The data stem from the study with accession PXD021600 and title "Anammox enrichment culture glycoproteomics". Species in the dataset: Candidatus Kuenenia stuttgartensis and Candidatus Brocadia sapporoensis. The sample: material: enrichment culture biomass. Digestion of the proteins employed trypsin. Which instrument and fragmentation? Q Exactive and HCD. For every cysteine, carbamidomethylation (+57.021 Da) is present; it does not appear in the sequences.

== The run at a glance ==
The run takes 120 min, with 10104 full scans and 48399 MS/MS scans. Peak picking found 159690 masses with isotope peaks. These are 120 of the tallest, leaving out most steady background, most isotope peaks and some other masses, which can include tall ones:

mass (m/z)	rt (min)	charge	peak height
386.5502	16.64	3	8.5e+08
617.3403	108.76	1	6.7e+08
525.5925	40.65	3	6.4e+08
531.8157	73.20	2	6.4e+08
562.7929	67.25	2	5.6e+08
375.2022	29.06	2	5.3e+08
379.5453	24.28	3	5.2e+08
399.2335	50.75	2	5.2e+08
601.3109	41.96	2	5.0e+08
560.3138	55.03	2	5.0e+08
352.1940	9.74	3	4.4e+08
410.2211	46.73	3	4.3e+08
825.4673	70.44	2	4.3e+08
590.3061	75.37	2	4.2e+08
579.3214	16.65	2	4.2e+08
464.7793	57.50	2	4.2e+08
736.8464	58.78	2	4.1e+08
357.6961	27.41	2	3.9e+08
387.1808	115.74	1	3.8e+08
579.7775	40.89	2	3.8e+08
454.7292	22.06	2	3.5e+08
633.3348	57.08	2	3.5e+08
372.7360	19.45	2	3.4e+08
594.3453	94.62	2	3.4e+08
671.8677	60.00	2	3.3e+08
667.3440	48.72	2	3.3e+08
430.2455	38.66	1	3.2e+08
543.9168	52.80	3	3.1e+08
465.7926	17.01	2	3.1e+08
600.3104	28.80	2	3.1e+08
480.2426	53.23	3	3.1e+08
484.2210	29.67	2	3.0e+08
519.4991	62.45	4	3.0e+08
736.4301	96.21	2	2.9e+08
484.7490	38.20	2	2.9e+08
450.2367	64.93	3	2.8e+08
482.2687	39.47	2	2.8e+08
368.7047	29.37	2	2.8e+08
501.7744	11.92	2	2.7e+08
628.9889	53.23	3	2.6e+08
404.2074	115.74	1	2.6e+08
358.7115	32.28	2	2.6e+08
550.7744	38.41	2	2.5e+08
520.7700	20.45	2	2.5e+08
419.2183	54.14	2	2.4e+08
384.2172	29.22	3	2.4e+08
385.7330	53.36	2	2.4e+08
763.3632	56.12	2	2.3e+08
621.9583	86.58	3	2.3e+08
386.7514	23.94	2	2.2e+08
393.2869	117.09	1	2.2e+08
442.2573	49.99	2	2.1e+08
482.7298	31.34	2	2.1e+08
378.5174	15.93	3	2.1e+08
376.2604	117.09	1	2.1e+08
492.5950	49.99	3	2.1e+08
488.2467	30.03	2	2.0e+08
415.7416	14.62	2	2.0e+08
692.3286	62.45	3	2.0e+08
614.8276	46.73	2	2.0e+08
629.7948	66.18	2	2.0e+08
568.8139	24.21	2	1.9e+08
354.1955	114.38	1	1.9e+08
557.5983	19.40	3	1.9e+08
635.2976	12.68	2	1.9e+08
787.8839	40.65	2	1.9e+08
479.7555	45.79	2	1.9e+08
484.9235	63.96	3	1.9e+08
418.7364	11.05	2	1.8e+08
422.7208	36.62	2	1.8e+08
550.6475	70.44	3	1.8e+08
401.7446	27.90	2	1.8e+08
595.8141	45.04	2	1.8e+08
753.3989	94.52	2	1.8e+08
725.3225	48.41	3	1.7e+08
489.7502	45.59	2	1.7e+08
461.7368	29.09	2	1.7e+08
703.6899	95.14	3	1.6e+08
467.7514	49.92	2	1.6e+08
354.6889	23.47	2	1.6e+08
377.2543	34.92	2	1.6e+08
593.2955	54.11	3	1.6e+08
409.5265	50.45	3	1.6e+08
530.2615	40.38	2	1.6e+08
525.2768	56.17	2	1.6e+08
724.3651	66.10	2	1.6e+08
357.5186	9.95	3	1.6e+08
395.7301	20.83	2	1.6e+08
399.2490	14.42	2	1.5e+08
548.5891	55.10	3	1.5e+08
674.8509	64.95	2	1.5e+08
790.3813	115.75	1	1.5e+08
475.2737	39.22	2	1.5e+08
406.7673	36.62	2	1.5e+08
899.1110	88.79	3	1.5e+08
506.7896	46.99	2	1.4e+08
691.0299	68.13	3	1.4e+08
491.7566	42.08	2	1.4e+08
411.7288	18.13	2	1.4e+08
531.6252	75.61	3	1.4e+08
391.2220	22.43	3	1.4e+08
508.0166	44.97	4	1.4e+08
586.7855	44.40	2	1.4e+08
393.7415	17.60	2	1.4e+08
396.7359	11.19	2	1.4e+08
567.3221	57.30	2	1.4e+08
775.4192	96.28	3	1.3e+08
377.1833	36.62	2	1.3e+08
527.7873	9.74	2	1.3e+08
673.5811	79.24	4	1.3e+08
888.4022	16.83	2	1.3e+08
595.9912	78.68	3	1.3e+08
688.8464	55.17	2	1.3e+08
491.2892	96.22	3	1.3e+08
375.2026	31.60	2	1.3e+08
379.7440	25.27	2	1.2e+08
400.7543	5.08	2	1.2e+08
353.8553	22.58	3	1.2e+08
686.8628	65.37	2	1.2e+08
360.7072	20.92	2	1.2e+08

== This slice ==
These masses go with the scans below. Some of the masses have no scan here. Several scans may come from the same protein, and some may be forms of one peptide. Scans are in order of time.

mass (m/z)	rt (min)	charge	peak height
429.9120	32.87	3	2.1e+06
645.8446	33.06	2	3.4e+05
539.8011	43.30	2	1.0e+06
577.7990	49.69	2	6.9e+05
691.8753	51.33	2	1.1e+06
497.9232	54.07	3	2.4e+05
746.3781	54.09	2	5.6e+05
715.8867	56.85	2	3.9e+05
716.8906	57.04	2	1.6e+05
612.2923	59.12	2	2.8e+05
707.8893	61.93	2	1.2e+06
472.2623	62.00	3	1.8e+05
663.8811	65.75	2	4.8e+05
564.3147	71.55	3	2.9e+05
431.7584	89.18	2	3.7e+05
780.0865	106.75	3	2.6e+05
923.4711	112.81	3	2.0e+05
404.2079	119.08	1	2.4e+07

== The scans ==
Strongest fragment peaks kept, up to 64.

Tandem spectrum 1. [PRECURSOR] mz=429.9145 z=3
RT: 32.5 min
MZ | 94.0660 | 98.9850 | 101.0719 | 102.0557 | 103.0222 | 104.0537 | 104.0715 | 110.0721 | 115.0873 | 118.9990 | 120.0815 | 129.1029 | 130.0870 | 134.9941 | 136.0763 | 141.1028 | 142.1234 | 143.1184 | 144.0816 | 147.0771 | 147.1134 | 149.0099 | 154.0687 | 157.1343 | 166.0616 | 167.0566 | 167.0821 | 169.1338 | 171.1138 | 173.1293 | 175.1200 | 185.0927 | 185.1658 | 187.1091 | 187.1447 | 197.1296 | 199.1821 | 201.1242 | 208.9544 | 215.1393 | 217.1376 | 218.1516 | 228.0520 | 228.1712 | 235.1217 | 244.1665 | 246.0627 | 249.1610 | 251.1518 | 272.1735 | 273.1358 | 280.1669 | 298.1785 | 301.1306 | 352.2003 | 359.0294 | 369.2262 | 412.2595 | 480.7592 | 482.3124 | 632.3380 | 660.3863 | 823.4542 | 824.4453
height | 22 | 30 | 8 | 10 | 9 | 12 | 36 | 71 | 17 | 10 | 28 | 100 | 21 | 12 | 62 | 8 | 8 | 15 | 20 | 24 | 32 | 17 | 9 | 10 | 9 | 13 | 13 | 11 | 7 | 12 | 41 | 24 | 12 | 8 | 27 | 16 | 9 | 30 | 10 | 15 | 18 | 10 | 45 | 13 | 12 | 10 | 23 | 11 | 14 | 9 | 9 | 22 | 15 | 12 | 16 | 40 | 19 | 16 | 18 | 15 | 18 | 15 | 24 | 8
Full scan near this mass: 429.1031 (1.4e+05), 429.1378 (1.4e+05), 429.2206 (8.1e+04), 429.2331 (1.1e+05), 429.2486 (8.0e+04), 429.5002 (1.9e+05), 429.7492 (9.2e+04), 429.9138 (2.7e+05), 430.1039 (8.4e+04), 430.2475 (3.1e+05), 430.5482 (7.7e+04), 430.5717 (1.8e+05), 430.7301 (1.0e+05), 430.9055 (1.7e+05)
Proposed peptide: LTIHYYKPPR
Confidence: 99%
Lower-ranked matches: none found
Matched peaks: y1 at 175.1200 | y2 at 272.1735 | y3 at 369.2262 | y5 at 660.3863 | y6 at 823.4542 | y7++ at 480.7592 | b2 at 215.1393 | y3-NH3 at 352.2003 | b2-H2O at 197.1296 | a2 at 187.1447 | immonium H at 110.0721 | immonium Y at 136.0763

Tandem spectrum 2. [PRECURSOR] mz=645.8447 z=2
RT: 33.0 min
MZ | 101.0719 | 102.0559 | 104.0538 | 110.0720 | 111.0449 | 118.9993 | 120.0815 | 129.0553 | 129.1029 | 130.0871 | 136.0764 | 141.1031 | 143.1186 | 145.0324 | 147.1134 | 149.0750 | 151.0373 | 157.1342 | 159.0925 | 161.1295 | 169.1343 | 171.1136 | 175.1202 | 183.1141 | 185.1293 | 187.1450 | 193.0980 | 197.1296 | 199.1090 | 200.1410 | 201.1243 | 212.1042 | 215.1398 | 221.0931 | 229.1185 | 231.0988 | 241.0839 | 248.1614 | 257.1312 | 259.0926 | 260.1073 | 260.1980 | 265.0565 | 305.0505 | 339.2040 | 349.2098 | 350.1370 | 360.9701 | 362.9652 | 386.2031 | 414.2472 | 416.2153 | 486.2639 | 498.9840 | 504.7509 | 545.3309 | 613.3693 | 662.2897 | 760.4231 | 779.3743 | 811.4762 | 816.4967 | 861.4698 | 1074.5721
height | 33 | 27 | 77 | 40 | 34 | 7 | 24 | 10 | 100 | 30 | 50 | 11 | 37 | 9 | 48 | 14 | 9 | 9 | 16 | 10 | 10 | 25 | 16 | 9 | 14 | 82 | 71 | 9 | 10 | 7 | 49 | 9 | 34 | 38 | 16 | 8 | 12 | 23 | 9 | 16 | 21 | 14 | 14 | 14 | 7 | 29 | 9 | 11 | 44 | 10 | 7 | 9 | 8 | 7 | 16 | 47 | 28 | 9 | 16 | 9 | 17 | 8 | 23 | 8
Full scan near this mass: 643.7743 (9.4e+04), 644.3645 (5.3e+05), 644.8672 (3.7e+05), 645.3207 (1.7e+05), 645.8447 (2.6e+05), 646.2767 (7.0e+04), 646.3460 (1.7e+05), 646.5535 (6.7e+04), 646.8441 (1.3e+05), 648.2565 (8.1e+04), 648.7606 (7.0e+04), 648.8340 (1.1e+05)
Proposed peptide: GLMQTSQPVTTK
Confidence: 99%
Lower-ranked matches: none found
Matched peaks: y1 at 147.1134 | y2 at 248.1614 | y3 at 349.2098 | y5 at 545.3309 | y7 at 760.4231 | y8 at 861.4698 | b2 at 171.1136 | y1-H2O at 129.1029 | y1-NH3 at 130.0871 | y9-H2O++ at 486.2639 | a2 at 143.1186 | immonium Q at 101.0719 | immonium M at 104.0538

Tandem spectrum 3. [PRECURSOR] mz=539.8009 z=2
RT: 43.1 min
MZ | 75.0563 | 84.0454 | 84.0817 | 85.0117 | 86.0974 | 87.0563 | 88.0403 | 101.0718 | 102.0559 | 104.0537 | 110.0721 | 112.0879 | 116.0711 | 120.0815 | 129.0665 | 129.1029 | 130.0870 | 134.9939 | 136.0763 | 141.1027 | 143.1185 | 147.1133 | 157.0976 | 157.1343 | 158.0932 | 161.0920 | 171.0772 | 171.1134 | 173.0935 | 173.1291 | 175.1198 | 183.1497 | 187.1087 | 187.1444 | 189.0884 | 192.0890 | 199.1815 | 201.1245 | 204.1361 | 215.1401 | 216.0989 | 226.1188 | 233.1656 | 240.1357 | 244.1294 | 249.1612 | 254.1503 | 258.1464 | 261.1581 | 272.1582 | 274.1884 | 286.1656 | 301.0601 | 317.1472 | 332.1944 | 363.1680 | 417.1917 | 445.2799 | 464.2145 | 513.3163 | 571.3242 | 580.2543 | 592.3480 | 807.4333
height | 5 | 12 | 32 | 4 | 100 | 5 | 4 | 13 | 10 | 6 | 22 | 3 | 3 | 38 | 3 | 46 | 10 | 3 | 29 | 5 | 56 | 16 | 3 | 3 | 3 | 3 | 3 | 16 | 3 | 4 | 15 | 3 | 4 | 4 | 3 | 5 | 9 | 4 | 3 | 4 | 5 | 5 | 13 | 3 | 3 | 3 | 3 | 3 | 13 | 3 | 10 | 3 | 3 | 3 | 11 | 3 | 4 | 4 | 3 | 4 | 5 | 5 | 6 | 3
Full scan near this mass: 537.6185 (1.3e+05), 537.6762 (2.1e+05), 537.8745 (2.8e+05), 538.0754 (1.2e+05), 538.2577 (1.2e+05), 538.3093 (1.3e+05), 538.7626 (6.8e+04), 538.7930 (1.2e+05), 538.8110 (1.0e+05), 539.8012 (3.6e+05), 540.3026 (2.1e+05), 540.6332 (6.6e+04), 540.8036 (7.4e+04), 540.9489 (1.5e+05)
Proposed peptide: GITSQFIANK
Confidence: 99%
Lower-ranked matches: none found
Matched peaks: y1 at 147.1133 | y2 at 261.1581 | y3 at 332.1944 | y4 at 445.2799 | y5 at 592.3480 | y7 at 807.4333 | b2 at 171.1134 | b3 at 272.1582 | y1-H2O at 129.1029 | y1-NH3 at 130.0870 | y2-NH3 at 244.1294 | b3-H2O at 254.1503 | a2 at 143.1185 | int(TS-CO) at 161.0920 | int(TS-H2O) at 171.0772 | int(IT-CO) at 187.1444 | int(TS) at 189.0884 | int(IT) at 215.1401 | int(SQ) at 216.0989 | int(TSQ) at 317.1472 | int(SQF) at 363.1680 | int(TSQF) at 464.2145 | immonium Q-NH3 at 84.0454 | immonium K-NH3 at 84.0817 | immonium L/I at 86.0974 | immonium N at 87.0563 | immonium Q at 101.0718 | immonium F at 120.0815

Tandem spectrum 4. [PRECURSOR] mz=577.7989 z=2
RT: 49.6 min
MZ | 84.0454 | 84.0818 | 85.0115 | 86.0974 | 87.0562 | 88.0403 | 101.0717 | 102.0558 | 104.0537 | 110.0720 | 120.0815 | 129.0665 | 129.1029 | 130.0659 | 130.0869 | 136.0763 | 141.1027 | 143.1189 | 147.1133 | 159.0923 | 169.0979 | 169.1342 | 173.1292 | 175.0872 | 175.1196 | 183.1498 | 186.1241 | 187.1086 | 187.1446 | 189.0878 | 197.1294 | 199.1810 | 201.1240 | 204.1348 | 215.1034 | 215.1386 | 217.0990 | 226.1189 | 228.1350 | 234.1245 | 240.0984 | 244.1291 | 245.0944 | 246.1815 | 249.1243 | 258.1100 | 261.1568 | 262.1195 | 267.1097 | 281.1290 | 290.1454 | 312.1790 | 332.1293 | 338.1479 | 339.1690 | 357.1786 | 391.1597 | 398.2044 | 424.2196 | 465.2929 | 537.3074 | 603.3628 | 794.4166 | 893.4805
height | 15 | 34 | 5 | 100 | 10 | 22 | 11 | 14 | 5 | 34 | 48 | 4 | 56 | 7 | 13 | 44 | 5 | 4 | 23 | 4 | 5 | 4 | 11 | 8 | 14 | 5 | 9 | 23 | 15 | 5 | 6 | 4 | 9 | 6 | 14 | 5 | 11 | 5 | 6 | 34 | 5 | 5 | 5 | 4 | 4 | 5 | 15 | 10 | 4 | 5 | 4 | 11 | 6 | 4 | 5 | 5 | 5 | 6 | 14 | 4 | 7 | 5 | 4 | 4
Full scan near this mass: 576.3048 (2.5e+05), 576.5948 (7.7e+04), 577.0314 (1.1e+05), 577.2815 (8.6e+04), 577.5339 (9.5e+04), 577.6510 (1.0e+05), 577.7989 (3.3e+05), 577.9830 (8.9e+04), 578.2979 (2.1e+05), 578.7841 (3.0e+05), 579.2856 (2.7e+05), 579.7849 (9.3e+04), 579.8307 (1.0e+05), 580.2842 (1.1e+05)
Proposed peptide: NFEQVIYNK
Confidence: 99%
Lower-ranked matches: none found
Matched peaks: y1 at 147.1133 | y2 at 261.1568 | y3 at 424.2196 | y4 at 537.3074 | y7 at 893.4805 | b2 at 262.1195 | b3 at 391.1597 | y1-H2O at 129.1029 | y1-NH3 at 130.0869 | y2-NH3 at 244.1291 | b2-NH3 at 245.0944 | a1 at 87.0562 | a2 at 234.1245 | int(QV) at 228.1350 | int(EQ-H2O) at 240.0984 | int(EQ) at 258.1100 | int(EQV-H2O) at 339.1690 | int(EQV) at 357.1786 | immonium E-H2O at 84.0454 | immonium K-NH3 at 84.0818 | immonium L/I at 86.0974 | immonium Q at 101.0717 | immonium E at 102.0558 | immonium F at 120.0815 | immonium Y at 136.0763

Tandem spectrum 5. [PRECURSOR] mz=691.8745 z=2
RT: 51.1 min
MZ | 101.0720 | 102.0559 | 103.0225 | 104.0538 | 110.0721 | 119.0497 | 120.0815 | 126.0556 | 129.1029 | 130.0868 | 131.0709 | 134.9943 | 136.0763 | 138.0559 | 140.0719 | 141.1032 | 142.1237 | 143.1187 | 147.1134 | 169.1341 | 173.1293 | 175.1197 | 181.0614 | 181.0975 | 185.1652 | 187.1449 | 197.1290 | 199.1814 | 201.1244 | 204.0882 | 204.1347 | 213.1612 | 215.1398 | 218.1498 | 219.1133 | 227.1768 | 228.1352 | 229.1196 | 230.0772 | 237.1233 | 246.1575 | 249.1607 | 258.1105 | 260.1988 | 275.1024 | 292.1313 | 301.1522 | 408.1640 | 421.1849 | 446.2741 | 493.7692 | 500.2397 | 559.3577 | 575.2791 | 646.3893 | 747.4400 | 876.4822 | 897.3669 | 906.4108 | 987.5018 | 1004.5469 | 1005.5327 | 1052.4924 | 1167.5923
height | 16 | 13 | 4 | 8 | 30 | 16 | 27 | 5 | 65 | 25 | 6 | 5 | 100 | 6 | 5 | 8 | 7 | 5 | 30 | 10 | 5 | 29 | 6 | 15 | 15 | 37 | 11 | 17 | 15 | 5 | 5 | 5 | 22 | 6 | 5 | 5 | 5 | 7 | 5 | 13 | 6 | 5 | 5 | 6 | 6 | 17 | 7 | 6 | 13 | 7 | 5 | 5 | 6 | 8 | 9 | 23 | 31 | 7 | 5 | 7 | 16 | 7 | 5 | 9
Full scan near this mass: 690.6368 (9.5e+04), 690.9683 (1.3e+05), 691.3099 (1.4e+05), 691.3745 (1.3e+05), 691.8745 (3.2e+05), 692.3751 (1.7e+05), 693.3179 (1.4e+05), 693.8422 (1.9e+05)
Proposed peptide: LTYQETSLTVAR at M+1
Confidence: 99%
Lower-ranked matches: none found
Matched peaks: y1 at 175.1197 | y2 at 246.1575 | y4 at 446.2741 | y5 at 559.3577 | y6 at 646.3893 | y7 at 747.4400 | y8 at 876.4822 | y9 at 1004.5469 | b2 at 215.1398 | y9-H2O++ at 493.7692 | b2-H2O at 197.1290 | a2 at 187.1449 | immonium Q at 101.0720 | immonium E at 102.0559 | immonium Y at 136.0763

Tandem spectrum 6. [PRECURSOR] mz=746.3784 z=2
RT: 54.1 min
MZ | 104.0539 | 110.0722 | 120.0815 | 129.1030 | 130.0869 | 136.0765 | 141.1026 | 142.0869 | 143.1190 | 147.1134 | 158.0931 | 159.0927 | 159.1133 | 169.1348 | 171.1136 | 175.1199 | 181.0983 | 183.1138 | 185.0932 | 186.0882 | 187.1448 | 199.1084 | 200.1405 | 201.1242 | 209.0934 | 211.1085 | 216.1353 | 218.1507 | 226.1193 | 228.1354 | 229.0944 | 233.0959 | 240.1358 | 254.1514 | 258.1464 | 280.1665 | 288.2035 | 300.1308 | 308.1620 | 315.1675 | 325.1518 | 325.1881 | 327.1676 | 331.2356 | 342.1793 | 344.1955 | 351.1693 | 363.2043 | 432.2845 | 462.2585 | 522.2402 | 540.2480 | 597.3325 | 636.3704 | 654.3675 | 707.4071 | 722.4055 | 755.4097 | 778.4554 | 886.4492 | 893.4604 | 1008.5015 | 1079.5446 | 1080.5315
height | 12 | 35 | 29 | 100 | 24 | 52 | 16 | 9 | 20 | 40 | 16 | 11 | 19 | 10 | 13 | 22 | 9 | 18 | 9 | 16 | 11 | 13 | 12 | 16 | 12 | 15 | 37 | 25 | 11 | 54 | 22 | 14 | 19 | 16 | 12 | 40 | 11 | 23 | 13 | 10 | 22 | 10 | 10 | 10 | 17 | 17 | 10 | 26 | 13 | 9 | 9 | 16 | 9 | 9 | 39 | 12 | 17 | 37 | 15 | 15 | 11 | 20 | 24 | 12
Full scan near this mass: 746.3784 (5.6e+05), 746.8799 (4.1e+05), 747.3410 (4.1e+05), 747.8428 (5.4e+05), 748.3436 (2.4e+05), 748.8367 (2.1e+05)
Proposed peptide: INNAADDAAGFTIAK
Confidence: 99%
Lower-ranked matches: none found
Matched peaks: y1 at 147.1134 | y2 at 218.1507 | y3 at 331.2356 | y4 at 432.2845 | y6 at 636.3704 | y7 at 707.4071 | y8 at 778.4554 | y10 at 1008.5015 | y11 at 1079.5446 | b2 at 228.1354 | b3 at 342.1793 | y1-H2O at 129.1030 | y1-NH3 at 130.0869 | y2-NH3 at 201.1242 | b2-NH3 at 211.1085 | b3-NH3 at 325.1518 | a2 at 200.1405 | int(NNA) at 300.1308 | immonium F at 120.0815

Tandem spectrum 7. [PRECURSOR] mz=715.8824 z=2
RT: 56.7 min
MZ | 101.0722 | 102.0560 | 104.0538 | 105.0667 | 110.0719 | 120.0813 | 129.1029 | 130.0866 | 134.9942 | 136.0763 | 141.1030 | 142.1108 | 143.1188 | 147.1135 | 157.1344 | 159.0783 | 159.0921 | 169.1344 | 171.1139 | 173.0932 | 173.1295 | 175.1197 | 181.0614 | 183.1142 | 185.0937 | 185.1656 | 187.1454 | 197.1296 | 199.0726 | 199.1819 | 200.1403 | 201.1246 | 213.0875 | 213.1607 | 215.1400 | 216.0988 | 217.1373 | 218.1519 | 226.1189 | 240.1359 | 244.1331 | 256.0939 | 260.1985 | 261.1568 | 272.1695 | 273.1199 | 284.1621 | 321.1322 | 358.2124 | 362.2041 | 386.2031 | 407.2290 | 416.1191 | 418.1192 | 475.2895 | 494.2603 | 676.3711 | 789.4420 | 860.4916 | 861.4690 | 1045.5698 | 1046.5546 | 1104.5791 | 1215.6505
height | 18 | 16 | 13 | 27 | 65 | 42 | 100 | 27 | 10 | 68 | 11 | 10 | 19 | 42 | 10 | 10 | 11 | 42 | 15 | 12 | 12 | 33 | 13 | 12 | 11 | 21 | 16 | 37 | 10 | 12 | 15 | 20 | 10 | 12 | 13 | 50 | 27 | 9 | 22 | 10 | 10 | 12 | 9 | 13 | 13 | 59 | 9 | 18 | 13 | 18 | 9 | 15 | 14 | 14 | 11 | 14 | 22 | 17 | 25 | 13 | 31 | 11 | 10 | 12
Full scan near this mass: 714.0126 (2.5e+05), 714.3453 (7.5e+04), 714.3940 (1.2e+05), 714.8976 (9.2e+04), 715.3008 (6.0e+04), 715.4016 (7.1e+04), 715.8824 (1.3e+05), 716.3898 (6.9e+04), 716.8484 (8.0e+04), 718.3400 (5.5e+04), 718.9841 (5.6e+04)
Proposed peptide: SQGLGQALSNIGSAK
Confidence: 90%
Lower-ranked matches: none found
Matched peaks: y1 at 147.1135 | y2 at 218.1519 | y4 at 362.2041 | y5 at 475.2895 | y7 at 676.3711 | y8 at 789.4420 | y9 at 860.4916 | y11 at 1045.5698 | y13 at 1215.6505 | b2 at 216.0988 | b3 at 273.1199 | b4 at 386.2031 | y1-H2O at 129.1029 | y1-NH3 at 130.0866 | y2-H2O at 200.1403 | y2-NH3 at 201.1246 | b2-NH3 at 199.0726 | b3-NH3 at 256.0939 | a4 at 358.2124 | immonium Q at 101.0722

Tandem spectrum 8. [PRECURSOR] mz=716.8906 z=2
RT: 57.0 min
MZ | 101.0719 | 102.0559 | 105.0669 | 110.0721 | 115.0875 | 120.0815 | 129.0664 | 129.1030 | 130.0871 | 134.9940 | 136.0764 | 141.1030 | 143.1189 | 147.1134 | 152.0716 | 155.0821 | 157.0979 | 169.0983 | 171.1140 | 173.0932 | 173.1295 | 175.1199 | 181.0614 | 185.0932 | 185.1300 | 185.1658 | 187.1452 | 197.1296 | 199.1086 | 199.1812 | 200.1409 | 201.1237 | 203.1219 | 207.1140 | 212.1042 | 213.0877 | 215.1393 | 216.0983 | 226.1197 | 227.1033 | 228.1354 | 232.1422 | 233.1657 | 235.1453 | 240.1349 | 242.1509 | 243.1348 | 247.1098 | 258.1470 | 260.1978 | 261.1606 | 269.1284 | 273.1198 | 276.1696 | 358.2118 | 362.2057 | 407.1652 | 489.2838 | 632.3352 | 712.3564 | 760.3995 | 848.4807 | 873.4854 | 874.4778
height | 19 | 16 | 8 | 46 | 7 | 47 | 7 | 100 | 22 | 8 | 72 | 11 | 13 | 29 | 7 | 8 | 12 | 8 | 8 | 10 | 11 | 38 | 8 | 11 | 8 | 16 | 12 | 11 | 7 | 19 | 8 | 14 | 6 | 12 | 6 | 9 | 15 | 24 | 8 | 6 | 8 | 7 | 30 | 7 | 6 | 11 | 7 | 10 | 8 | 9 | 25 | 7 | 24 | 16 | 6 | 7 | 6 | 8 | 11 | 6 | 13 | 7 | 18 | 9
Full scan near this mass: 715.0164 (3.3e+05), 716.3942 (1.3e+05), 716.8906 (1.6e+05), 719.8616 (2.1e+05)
Proposed peptide: SQGLGQALSNIGSAK at M+2
Confidence: 35%
Lower-ranked matches: none found
Matched peaks: y1 at 147.1134 | y4 at 362.2057 | b2 at 216.0983 | b3 at 273.1198 | y1-H2O at 129.1030 | y1-NH3 at 130.0871 | y2-H2O at 200.1409 | y2-NH3 at 201.1237 | immonium Q at 101.0719

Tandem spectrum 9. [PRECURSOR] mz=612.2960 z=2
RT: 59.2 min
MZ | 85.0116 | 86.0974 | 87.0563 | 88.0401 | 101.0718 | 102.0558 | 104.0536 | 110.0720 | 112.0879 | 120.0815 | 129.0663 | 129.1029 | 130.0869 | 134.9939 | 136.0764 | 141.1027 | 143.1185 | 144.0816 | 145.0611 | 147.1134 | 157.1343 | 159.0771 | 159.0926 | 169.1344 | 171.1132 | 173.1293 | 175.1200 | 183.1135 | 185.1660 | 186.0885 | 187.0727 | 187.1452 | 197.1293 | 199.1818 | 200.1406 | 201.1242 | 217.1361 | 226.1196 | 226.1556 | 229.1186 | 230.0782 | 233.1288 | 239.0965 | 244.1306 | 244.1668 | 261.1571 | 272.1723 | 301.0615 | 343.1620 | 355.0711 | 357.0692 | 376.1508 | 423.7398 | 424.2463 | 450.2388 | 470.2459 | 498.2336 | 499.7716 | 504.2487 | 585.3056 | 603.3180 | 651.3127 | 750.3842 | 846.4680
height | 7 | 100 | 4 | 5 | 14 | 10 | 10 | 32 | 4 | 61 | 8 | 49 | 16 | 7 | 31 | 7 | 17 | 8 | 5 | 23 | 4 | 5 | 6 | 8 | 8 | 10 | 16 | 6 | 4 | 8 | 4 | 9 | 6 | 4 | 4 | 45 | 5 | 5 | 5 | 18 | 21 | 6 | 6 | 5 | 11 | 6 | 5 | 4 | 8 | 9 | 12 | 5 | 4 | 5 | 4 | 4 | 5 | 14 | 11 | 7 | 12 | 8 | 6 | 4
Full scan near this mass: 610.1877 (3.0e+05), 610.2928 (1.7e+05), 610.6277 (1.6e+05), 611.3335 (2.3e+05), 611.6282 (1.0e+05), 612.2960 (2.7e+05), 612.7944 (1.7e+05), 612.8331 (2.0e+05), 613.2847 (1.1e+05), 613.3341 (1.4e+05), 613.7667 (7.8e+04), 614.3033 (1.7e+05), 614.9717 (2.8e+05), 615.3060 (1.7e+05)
Proposed peptide: DNLMVFGGENK
Confidence: 90%
Lower-ranked matches: none found
Matched peaks: y1 at 147.1134 | y2 at 261.1571 | y5 at 504.2487 | y6 at 651.3127 | y7 at 750.3842 | b2 at 230.0782 | b3 at 343.1620 | y1-H2O at 129.1029 | y1-NH3 at 130.0869 | y2-NH3 at 244.1306 | a1 at 88.0401 | immonium L/I at 86.0974 | immonium N at 87.0563 | immonium E at 102.0558 | immonium M at 104.0536 | immonium F at 120.0815

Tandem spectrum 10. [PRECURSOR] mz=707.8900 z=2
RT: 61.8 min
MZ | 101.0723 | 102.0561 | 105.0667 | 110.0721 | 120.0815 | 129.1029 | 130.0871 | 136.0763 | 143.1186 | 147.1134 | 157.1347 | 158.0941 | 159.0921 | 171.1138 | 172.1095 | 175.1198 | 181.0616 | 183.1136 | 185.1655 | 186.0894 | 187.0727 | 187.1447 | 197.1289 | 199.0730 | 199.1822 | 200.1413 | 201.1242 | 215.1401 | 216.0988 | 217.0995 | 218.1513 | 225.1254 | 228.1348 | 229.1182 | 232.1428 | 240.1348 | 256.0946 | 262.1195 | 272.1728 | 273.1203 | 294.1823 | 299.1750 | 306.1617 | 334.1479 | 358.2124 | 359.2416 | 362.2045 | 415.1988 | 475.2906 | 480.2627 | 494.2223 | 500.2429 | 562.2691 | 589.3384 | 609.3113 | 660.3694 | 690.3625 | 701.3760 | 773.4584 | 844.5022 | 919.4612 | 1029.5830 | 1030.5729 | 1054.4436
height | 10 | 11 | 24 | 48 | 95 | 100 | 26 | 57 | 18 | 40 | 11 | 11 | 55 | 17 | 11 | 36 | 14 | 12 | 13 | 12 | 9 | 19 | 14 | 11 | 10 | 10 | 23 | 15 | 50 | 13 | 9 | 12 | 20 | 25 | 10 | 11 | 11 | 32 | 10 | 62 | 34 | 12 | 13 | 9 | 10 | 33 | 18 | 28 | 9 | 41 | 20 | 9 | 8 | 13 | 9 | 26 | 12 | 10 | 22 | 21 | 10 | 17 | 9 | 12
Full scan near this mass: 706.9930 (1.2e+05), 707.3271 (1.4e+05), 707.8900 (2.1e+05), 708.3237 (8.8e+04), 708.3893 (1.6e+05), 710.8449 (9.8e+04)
Proposed peptide: SQGLGQALANIGSAK
Confidence: 99%
Lower-ranked matches: none found
Matched peaks: y1 at 147.1134 | y2 at 218.1513 | y4 at 362.2045 | y5 at 475.2906 | y6 at 589.3384 | y7 at 660.3694 | y8 at 773.4584 | y9 at 844.5022 | y11 at 1029.5830 | b2 at 216.0988 | b3 at 273.1203 | y1-H2O at 129.1029 | y1-NH3 at 130.0871 | y2-H2O at 200.1413 | y2-NH3 at 201.1242 | b2-NH3 at 199.0730 | b3-NH3 at 256.0946 | int(GLG) at 228.1348 | int(QGL) at 299.1750 | immonium Q at 101.0723 | b2 13C at 217.0995

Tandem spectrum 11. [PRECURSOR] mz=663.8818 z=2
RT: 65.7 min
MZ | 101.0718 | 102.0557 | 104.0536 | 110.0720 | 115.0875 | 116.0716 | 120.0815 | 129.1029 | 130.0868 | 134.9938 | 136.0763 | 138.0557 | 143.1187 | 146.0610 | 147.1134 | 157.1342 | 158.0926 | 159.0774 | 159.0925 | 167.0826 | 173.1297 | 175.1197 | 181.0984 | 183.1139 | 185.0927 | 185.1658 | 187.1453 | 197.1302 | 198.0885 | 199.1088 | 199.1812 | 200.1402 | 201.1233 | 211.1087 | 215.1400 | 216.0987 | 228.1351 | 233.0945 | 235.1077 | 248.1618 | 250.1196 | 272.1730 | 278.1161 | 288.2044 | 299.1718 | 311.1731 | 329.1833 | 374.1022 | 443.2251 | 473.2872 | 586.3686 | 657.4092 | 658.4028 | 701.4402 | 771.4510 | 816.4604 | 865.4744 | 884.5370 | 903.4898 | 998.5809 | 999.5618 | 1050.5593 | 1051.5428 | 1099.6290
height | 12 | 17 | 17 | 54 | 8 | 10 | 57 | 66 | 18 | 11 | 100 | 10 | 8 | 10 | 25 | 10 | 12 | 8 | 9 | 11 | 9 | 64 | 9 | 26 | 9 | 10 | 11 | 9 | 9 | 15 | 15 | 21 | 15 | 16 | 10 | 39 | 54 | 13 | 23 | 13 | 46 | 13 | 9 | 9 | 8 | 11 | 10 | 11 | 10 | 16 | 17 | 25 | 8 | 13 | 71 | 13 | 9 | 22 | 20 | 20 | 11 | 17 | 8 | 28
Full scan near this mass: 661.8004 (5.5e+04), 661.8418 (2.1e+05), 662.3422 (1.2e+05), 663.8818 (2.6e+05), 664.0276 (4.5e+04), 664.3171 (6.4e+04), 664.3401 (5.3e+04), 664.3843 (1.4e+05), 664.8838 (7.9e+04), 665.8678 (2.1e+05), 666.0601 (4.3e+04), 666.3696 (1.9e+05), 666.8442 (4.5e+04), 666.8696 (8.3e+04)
Proposed peptide: INTNINALNALR
Confidence: 99%
Lower-ranked matches: none found
Matched peaks: y1 at 175.1197 | y2 at 288.2044 | y4 at 473.2872 | y5 at 586.3686 | y6 at 657.4092 | y7 at 771.4510 | y8 at 884.5370 | y9 at 998.5809 | y10 at 1099.6290 | b2 at 228.1351 | b3 at 329.1833 | b4 at 443.2251 | y1-NH3 at 158.0926 | b2-NH3 at 211.1087 | b3-H2O at 311.1731 | a2 at 200.1402 | int(INA) at 299.1718

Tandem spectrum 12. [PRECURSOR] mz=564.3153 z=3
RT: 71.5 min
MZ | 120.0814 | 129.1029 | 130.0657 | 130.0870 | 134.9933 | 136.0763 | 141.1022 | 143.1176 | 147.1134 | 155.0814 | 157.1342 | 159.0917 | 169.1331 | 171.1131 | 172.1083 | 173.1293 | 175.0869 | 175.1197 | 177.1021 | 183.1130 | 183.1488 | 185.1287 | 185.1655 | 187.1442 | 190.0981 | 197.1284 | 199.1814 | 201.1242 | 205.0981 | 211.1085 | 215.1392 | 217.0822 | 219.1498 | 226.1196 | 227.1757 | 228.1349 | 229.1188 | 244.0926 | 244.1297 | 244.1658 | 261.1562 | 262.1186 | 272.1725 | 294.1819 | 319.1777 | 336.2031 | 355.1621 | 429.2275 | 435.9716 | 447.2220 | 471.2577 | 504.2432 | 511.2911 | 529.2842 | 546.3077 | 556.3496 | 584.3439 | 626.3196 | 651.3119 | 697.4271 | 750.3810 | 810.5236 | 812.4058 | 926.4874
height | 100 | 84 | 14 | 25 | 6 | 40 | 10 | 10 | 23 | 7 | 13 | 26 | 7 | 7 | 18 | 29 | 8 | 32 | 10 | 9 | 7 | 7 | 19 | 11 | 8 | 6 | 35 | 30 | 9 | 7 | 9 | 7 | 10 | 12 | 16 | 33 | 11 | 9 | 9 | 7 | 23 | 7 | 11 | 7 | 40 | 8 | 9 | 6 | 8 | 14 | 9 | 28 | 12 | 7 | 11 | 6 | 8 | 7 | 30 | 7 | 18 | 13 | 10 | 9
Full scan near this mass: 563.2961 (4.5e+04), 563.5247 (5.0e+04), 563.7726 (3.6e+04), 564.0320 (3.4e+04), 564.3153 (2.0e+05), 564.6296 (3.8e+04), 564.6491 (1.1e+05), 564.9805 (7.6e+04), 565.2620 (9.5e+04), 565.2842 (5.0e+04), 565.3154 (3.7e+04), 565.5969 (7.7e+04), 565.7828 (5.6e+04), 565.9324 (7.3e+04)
Relative to scan 9, this peptide measures about 467.35 Da heavier. Shared peaks include that scan's y1, y2, y5, y6 and y7. Shifted by that mass: scan 9's b2 to 697.4271 (b6 here).
Proposed peptide: IILKDNLMVFGGENK
Confidence: 99%
Lower-ranked matches: none found
Matched peaks: y1 at 147.1134 | y2 at 261.1562 | y4 at 447.2220 | y5 at 504.2432 | y6 at 651.3119 | y7 at 750.3810 | b2 at 227.1757 | b6 at 697.4271 | y1-H2O at 129.1029 | y1-NH3 at 130.0870 | y2-NH3 at 244.1297 | a2 at 199.1814 | int(GGE) at 244.0926 | int(FGG) at 262.1186 | int(LKDN) at 471.2577 | immonium F at 120.0814

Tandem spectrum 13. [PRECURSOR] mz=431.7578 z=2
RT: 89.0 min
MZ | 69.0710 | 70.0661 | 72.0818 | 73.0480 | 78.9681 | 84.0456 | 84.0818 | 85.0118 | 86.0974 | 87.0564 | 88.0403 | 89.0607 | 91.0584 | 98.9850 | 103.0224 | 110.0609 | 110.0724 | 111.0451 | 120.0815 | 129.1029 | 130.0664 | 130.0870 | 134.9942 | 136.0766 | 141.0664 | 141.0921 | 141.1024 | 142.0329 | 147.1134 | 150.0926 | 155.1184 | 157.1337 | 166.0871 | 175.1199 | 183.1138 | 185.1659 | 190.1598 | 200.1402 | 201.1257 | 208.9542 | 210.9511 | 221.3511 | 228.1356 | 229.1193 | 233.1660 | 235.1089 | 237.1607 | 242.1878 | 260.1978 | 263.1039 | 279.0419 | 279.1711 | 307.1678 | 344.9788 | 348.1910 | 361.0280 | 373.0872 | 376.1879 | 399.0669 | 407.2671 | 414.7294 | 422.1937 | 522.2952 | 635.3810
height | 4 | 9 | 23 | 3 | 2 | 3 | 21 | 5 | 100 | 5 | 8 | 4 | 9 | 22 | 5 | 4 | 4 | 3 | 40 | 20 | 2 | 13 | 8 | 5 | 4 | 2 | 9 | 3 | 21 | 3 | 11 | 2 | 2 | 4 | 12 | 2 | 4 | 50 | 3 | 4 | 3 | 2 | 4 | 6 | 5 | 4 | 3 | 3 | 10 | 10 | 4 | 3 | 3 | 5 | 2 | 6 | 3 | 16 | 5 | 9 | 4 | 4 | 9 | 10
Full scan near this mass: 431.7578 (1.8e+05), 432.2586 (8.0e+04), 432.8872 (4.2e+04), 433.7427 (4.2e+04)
Proposed peptide: NILDFLK
Confidence: 80%
Lower-ranked matches: none found
Matched peaks: y1 at 147.1134 | y2 at 260.1978 | y3 at 407.2671 | y4 at 522.2952 | y5 at 635.3810 | b2 at 228.1356 | y1-H2O at 129.1029 | y1-NH3 at 130.0870 | y2-H2O at 242.1878 | a1 at 87.0564 | a2 at 200.1402 | int(LD-CO) at 201.1257 | int(LD) at 229.1193 | int(DF-CO) at 235.1089 | int(DF) at 263.1039 | int(LDF) at 376.1879 | immonium K-NH3 at 84.0818 | immonium L/I at 86.0974 | immonium D at 88.0403 | immonium F at 120.0815

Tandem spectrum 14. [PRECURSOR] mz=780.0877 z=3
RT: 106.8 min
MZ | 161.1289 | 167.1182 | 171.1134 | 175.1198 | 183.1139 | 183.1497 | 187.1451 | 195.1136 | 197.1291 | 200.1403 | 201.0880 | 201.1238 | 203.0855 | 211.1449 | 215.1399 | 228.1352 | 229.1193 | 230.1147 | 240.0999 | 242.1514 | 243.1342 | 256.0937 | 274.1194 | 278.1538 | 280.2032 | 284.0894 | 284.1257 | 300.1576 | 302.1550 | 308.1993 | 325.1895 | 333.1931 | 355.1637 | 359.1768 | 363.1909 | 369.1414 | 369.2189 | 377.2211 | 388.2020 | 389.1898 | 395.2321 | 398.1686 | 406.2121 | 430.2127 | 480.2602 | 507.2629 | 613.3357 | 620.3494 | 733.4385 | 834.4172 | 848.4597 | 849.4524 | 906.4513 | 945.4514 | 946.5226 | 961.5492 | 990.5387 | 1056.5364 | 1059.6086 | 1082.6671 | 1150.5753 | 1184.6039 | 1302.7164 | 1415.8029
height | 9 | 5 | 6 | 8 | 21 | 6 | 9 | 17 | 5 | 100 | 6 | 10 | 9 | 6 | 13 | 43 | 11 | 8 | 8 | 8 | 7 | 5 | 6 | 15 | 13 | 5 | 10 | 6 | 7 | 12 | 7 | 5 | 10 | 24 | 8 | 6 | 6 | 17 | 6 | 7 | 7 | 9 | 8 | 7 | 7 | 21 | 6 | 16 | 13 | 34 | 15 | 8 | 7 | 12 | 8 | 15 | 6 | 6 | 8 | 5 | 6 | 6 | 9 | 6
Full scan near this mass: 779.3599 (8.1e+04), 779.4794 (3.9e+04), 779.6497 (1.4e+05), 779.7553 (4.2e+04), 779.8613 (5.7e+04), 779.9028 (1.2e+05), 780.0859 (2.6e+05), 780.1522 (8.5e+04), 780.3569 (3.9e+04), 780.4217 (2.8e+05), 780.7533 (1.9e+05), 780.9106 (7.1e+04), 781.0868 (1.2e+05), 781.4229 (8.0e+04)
Proposed peptide: NLMAVAEGHLNNILDILTQMK
Confidence: 99%
Lower-ranked matches: none found
Matched peaks: y2 at 278.1538 | y3 at 406.2121 | y4 at 507.2629 | y5 at 620.3494 | y6 at 733.4385 | y7 at 848.4597 | y8 at 961.5492 | y11 at 1302.7164 | y12 at 1415.8029 | y18++ at 990.5387 | b2 at 228.1352 | b3 at 359.1768 | b4 at 430.2127 | b11 at 1150.5753 | y3-H2O at 388.2020 | y3-NH3 at 389.1898 | a2 at 200.1403 | int(AV) at 171.1134 | int(LT-CO) at 187.1451 | int(LT-H2O) at 197.1291 | int(AE) at 201.0880 | int(LD-CO) at 201.1238 | int(MA) at 203.0855 | int(LT) at 215.1399 | int(LD) at 229.1193 | int(TQ) at 230.1147 | int(AVA) at 242.1514 | int(VAE) at 300.1576 | int(MAV) at 302.1550

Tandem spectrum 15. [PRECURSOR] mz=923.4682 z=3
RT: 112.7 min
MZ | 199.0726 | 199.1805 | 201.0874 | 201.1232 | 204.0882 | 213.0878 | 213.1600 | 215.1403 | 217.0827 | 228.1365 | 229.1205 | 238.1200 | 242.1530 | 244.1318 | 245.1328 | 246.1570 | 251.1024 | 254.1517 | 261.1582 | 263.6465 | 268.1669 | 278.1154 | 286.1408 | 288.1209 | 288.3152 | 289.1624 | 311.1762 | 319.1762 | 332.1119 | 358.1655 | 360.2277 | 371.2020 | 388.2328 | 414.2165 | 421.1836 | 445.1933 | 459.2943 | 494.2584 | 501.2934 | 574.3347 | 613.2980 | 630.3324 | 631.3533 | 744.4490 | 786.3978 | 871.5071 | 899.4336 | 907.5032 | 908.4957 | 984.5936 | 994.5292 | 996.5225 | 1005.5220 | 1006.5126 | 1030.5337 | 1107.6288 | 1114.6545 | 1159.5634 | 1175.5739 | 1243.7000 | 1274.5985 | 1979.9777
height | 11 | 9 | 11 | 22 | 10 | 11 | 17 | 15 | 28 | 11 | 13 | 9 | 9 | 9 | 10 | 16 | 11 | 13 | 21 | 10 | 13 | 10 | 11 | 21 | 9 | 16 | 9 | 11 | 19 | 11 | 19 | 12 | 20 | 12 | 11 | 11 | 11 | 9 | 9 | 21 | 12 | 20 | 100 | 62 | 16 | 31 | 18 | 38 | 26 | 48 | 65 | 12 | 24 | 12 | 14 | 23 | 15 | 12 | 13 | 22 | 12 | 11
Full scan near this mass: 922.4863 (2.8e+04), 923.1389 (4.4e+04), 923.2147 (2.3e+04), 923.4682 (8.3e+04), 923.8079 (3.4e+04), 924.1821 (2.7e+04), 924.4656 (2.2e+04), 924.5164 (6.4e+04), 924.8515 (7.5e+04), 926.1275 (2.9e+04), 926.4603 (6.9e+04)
Proposed peptide: ALMSNIDTAIEDVSEALSYIGSVVNR at M+1
Confidence: 90%
Lower-ranked matches: none found
Matched peaks: y2 at 289.1624 | y3 at 388.2328 | y5 at 574.3347 | y6 at 631.3533 | y7 at 744.4490 | y8 at 907.5032 | y9 at 994.5292 | y10 at 1107.6288 | b6 at 630.3324 | b10 at 1030.5337 | b11 at 1159.5634 | b12 at 1274.5985 | y3-NH3 at 371.2020 | b6-NH3 at 613.2980 | b9-H2O at 899.4336 | int(GSV) at 244.1318 | int(DTA) at 288.1209 | int(IED) at 358.1655

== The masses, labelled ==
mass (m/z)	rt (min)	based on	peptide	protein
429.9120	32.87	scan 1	LTIHYYKPPR	Protein argonaute (Q1PV30)
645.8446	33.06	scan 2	GLMQTSQPVTTK	Protein argonaute (Q1PV30)
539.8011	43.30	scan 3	GITSQFIANK	Protein argonaute (Q1PV30)
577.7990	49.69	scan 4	NFEQVIYNK	Protein argonaute (Q1PV30)
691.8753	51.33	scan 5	LTYQETSLTVAR at M+1	Flagellin (Q1Q1A7)
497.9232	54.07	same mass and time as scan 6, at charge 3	INNAADDAAGFTIAK	Flagellin (Q1Q1A7)
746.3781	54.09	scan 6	INNAADDAAGFTIAK	Flagellin (Q1Q1A7)
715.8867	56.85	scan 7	SQGLGQALSNIGSAK	a variant or close relative of Flagellin (Q1Q1A7)
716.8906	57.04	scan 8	SQGLGQALSNIGSAK at M+2 (only a guess)	a variant or close relative of Flagellin (Q1Q1A7), if the peptide is right
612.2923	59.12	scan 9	DNLMVFGGENK	Protein argonaute (Q1PV30)
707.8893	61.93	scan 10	SQGLGQALANIGSAK	Flagellin (Q1Q1A7)
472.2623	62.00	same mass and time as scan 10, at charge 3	SQGLGQALANIGSAK	Flagellin (Q1Q1A7)
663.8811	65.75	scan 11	INTNINALNALR	Flagellin (Q1Q1A7)
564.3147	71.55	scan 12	IILKDNLMVFGGENK	Protein argonaute (Q1PV30)
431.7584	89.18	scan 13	NILDFLK (uncertain)	Protein argonaute (Q1PV30), if the peptide is right
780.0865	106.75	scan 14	NLMAVAEGHLNNILDILTQMK	Flagellin (Q1Q1A7)
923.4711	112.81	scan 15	ALMSNIDTAIEDVSEALSYIGSVVNR at M+1	a variant or close relative of Flagellin (Q1Q1A7)
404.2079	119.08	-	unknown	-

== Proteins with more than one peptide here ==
- Scans 1, 2, 3, 4, 9 and 12: 6 peptides of Protein argonaute (KSMBR1_2047, Q1PV30, Kuenenia stuttgartiensis). These scans cover residues 260-274, 402-411, 511-520, 526-534 and 632-643 of its 672 residues. Scan 13 may belong here too.
- Scans 5, 6, 7, 10, 11, 14 and 15: 7 peptides of Flagellin (KsCSTR_14290, Q1Q1A7, Kuenenia stuttgartiensis) or of its close relatives. Scan 8 may belong here too.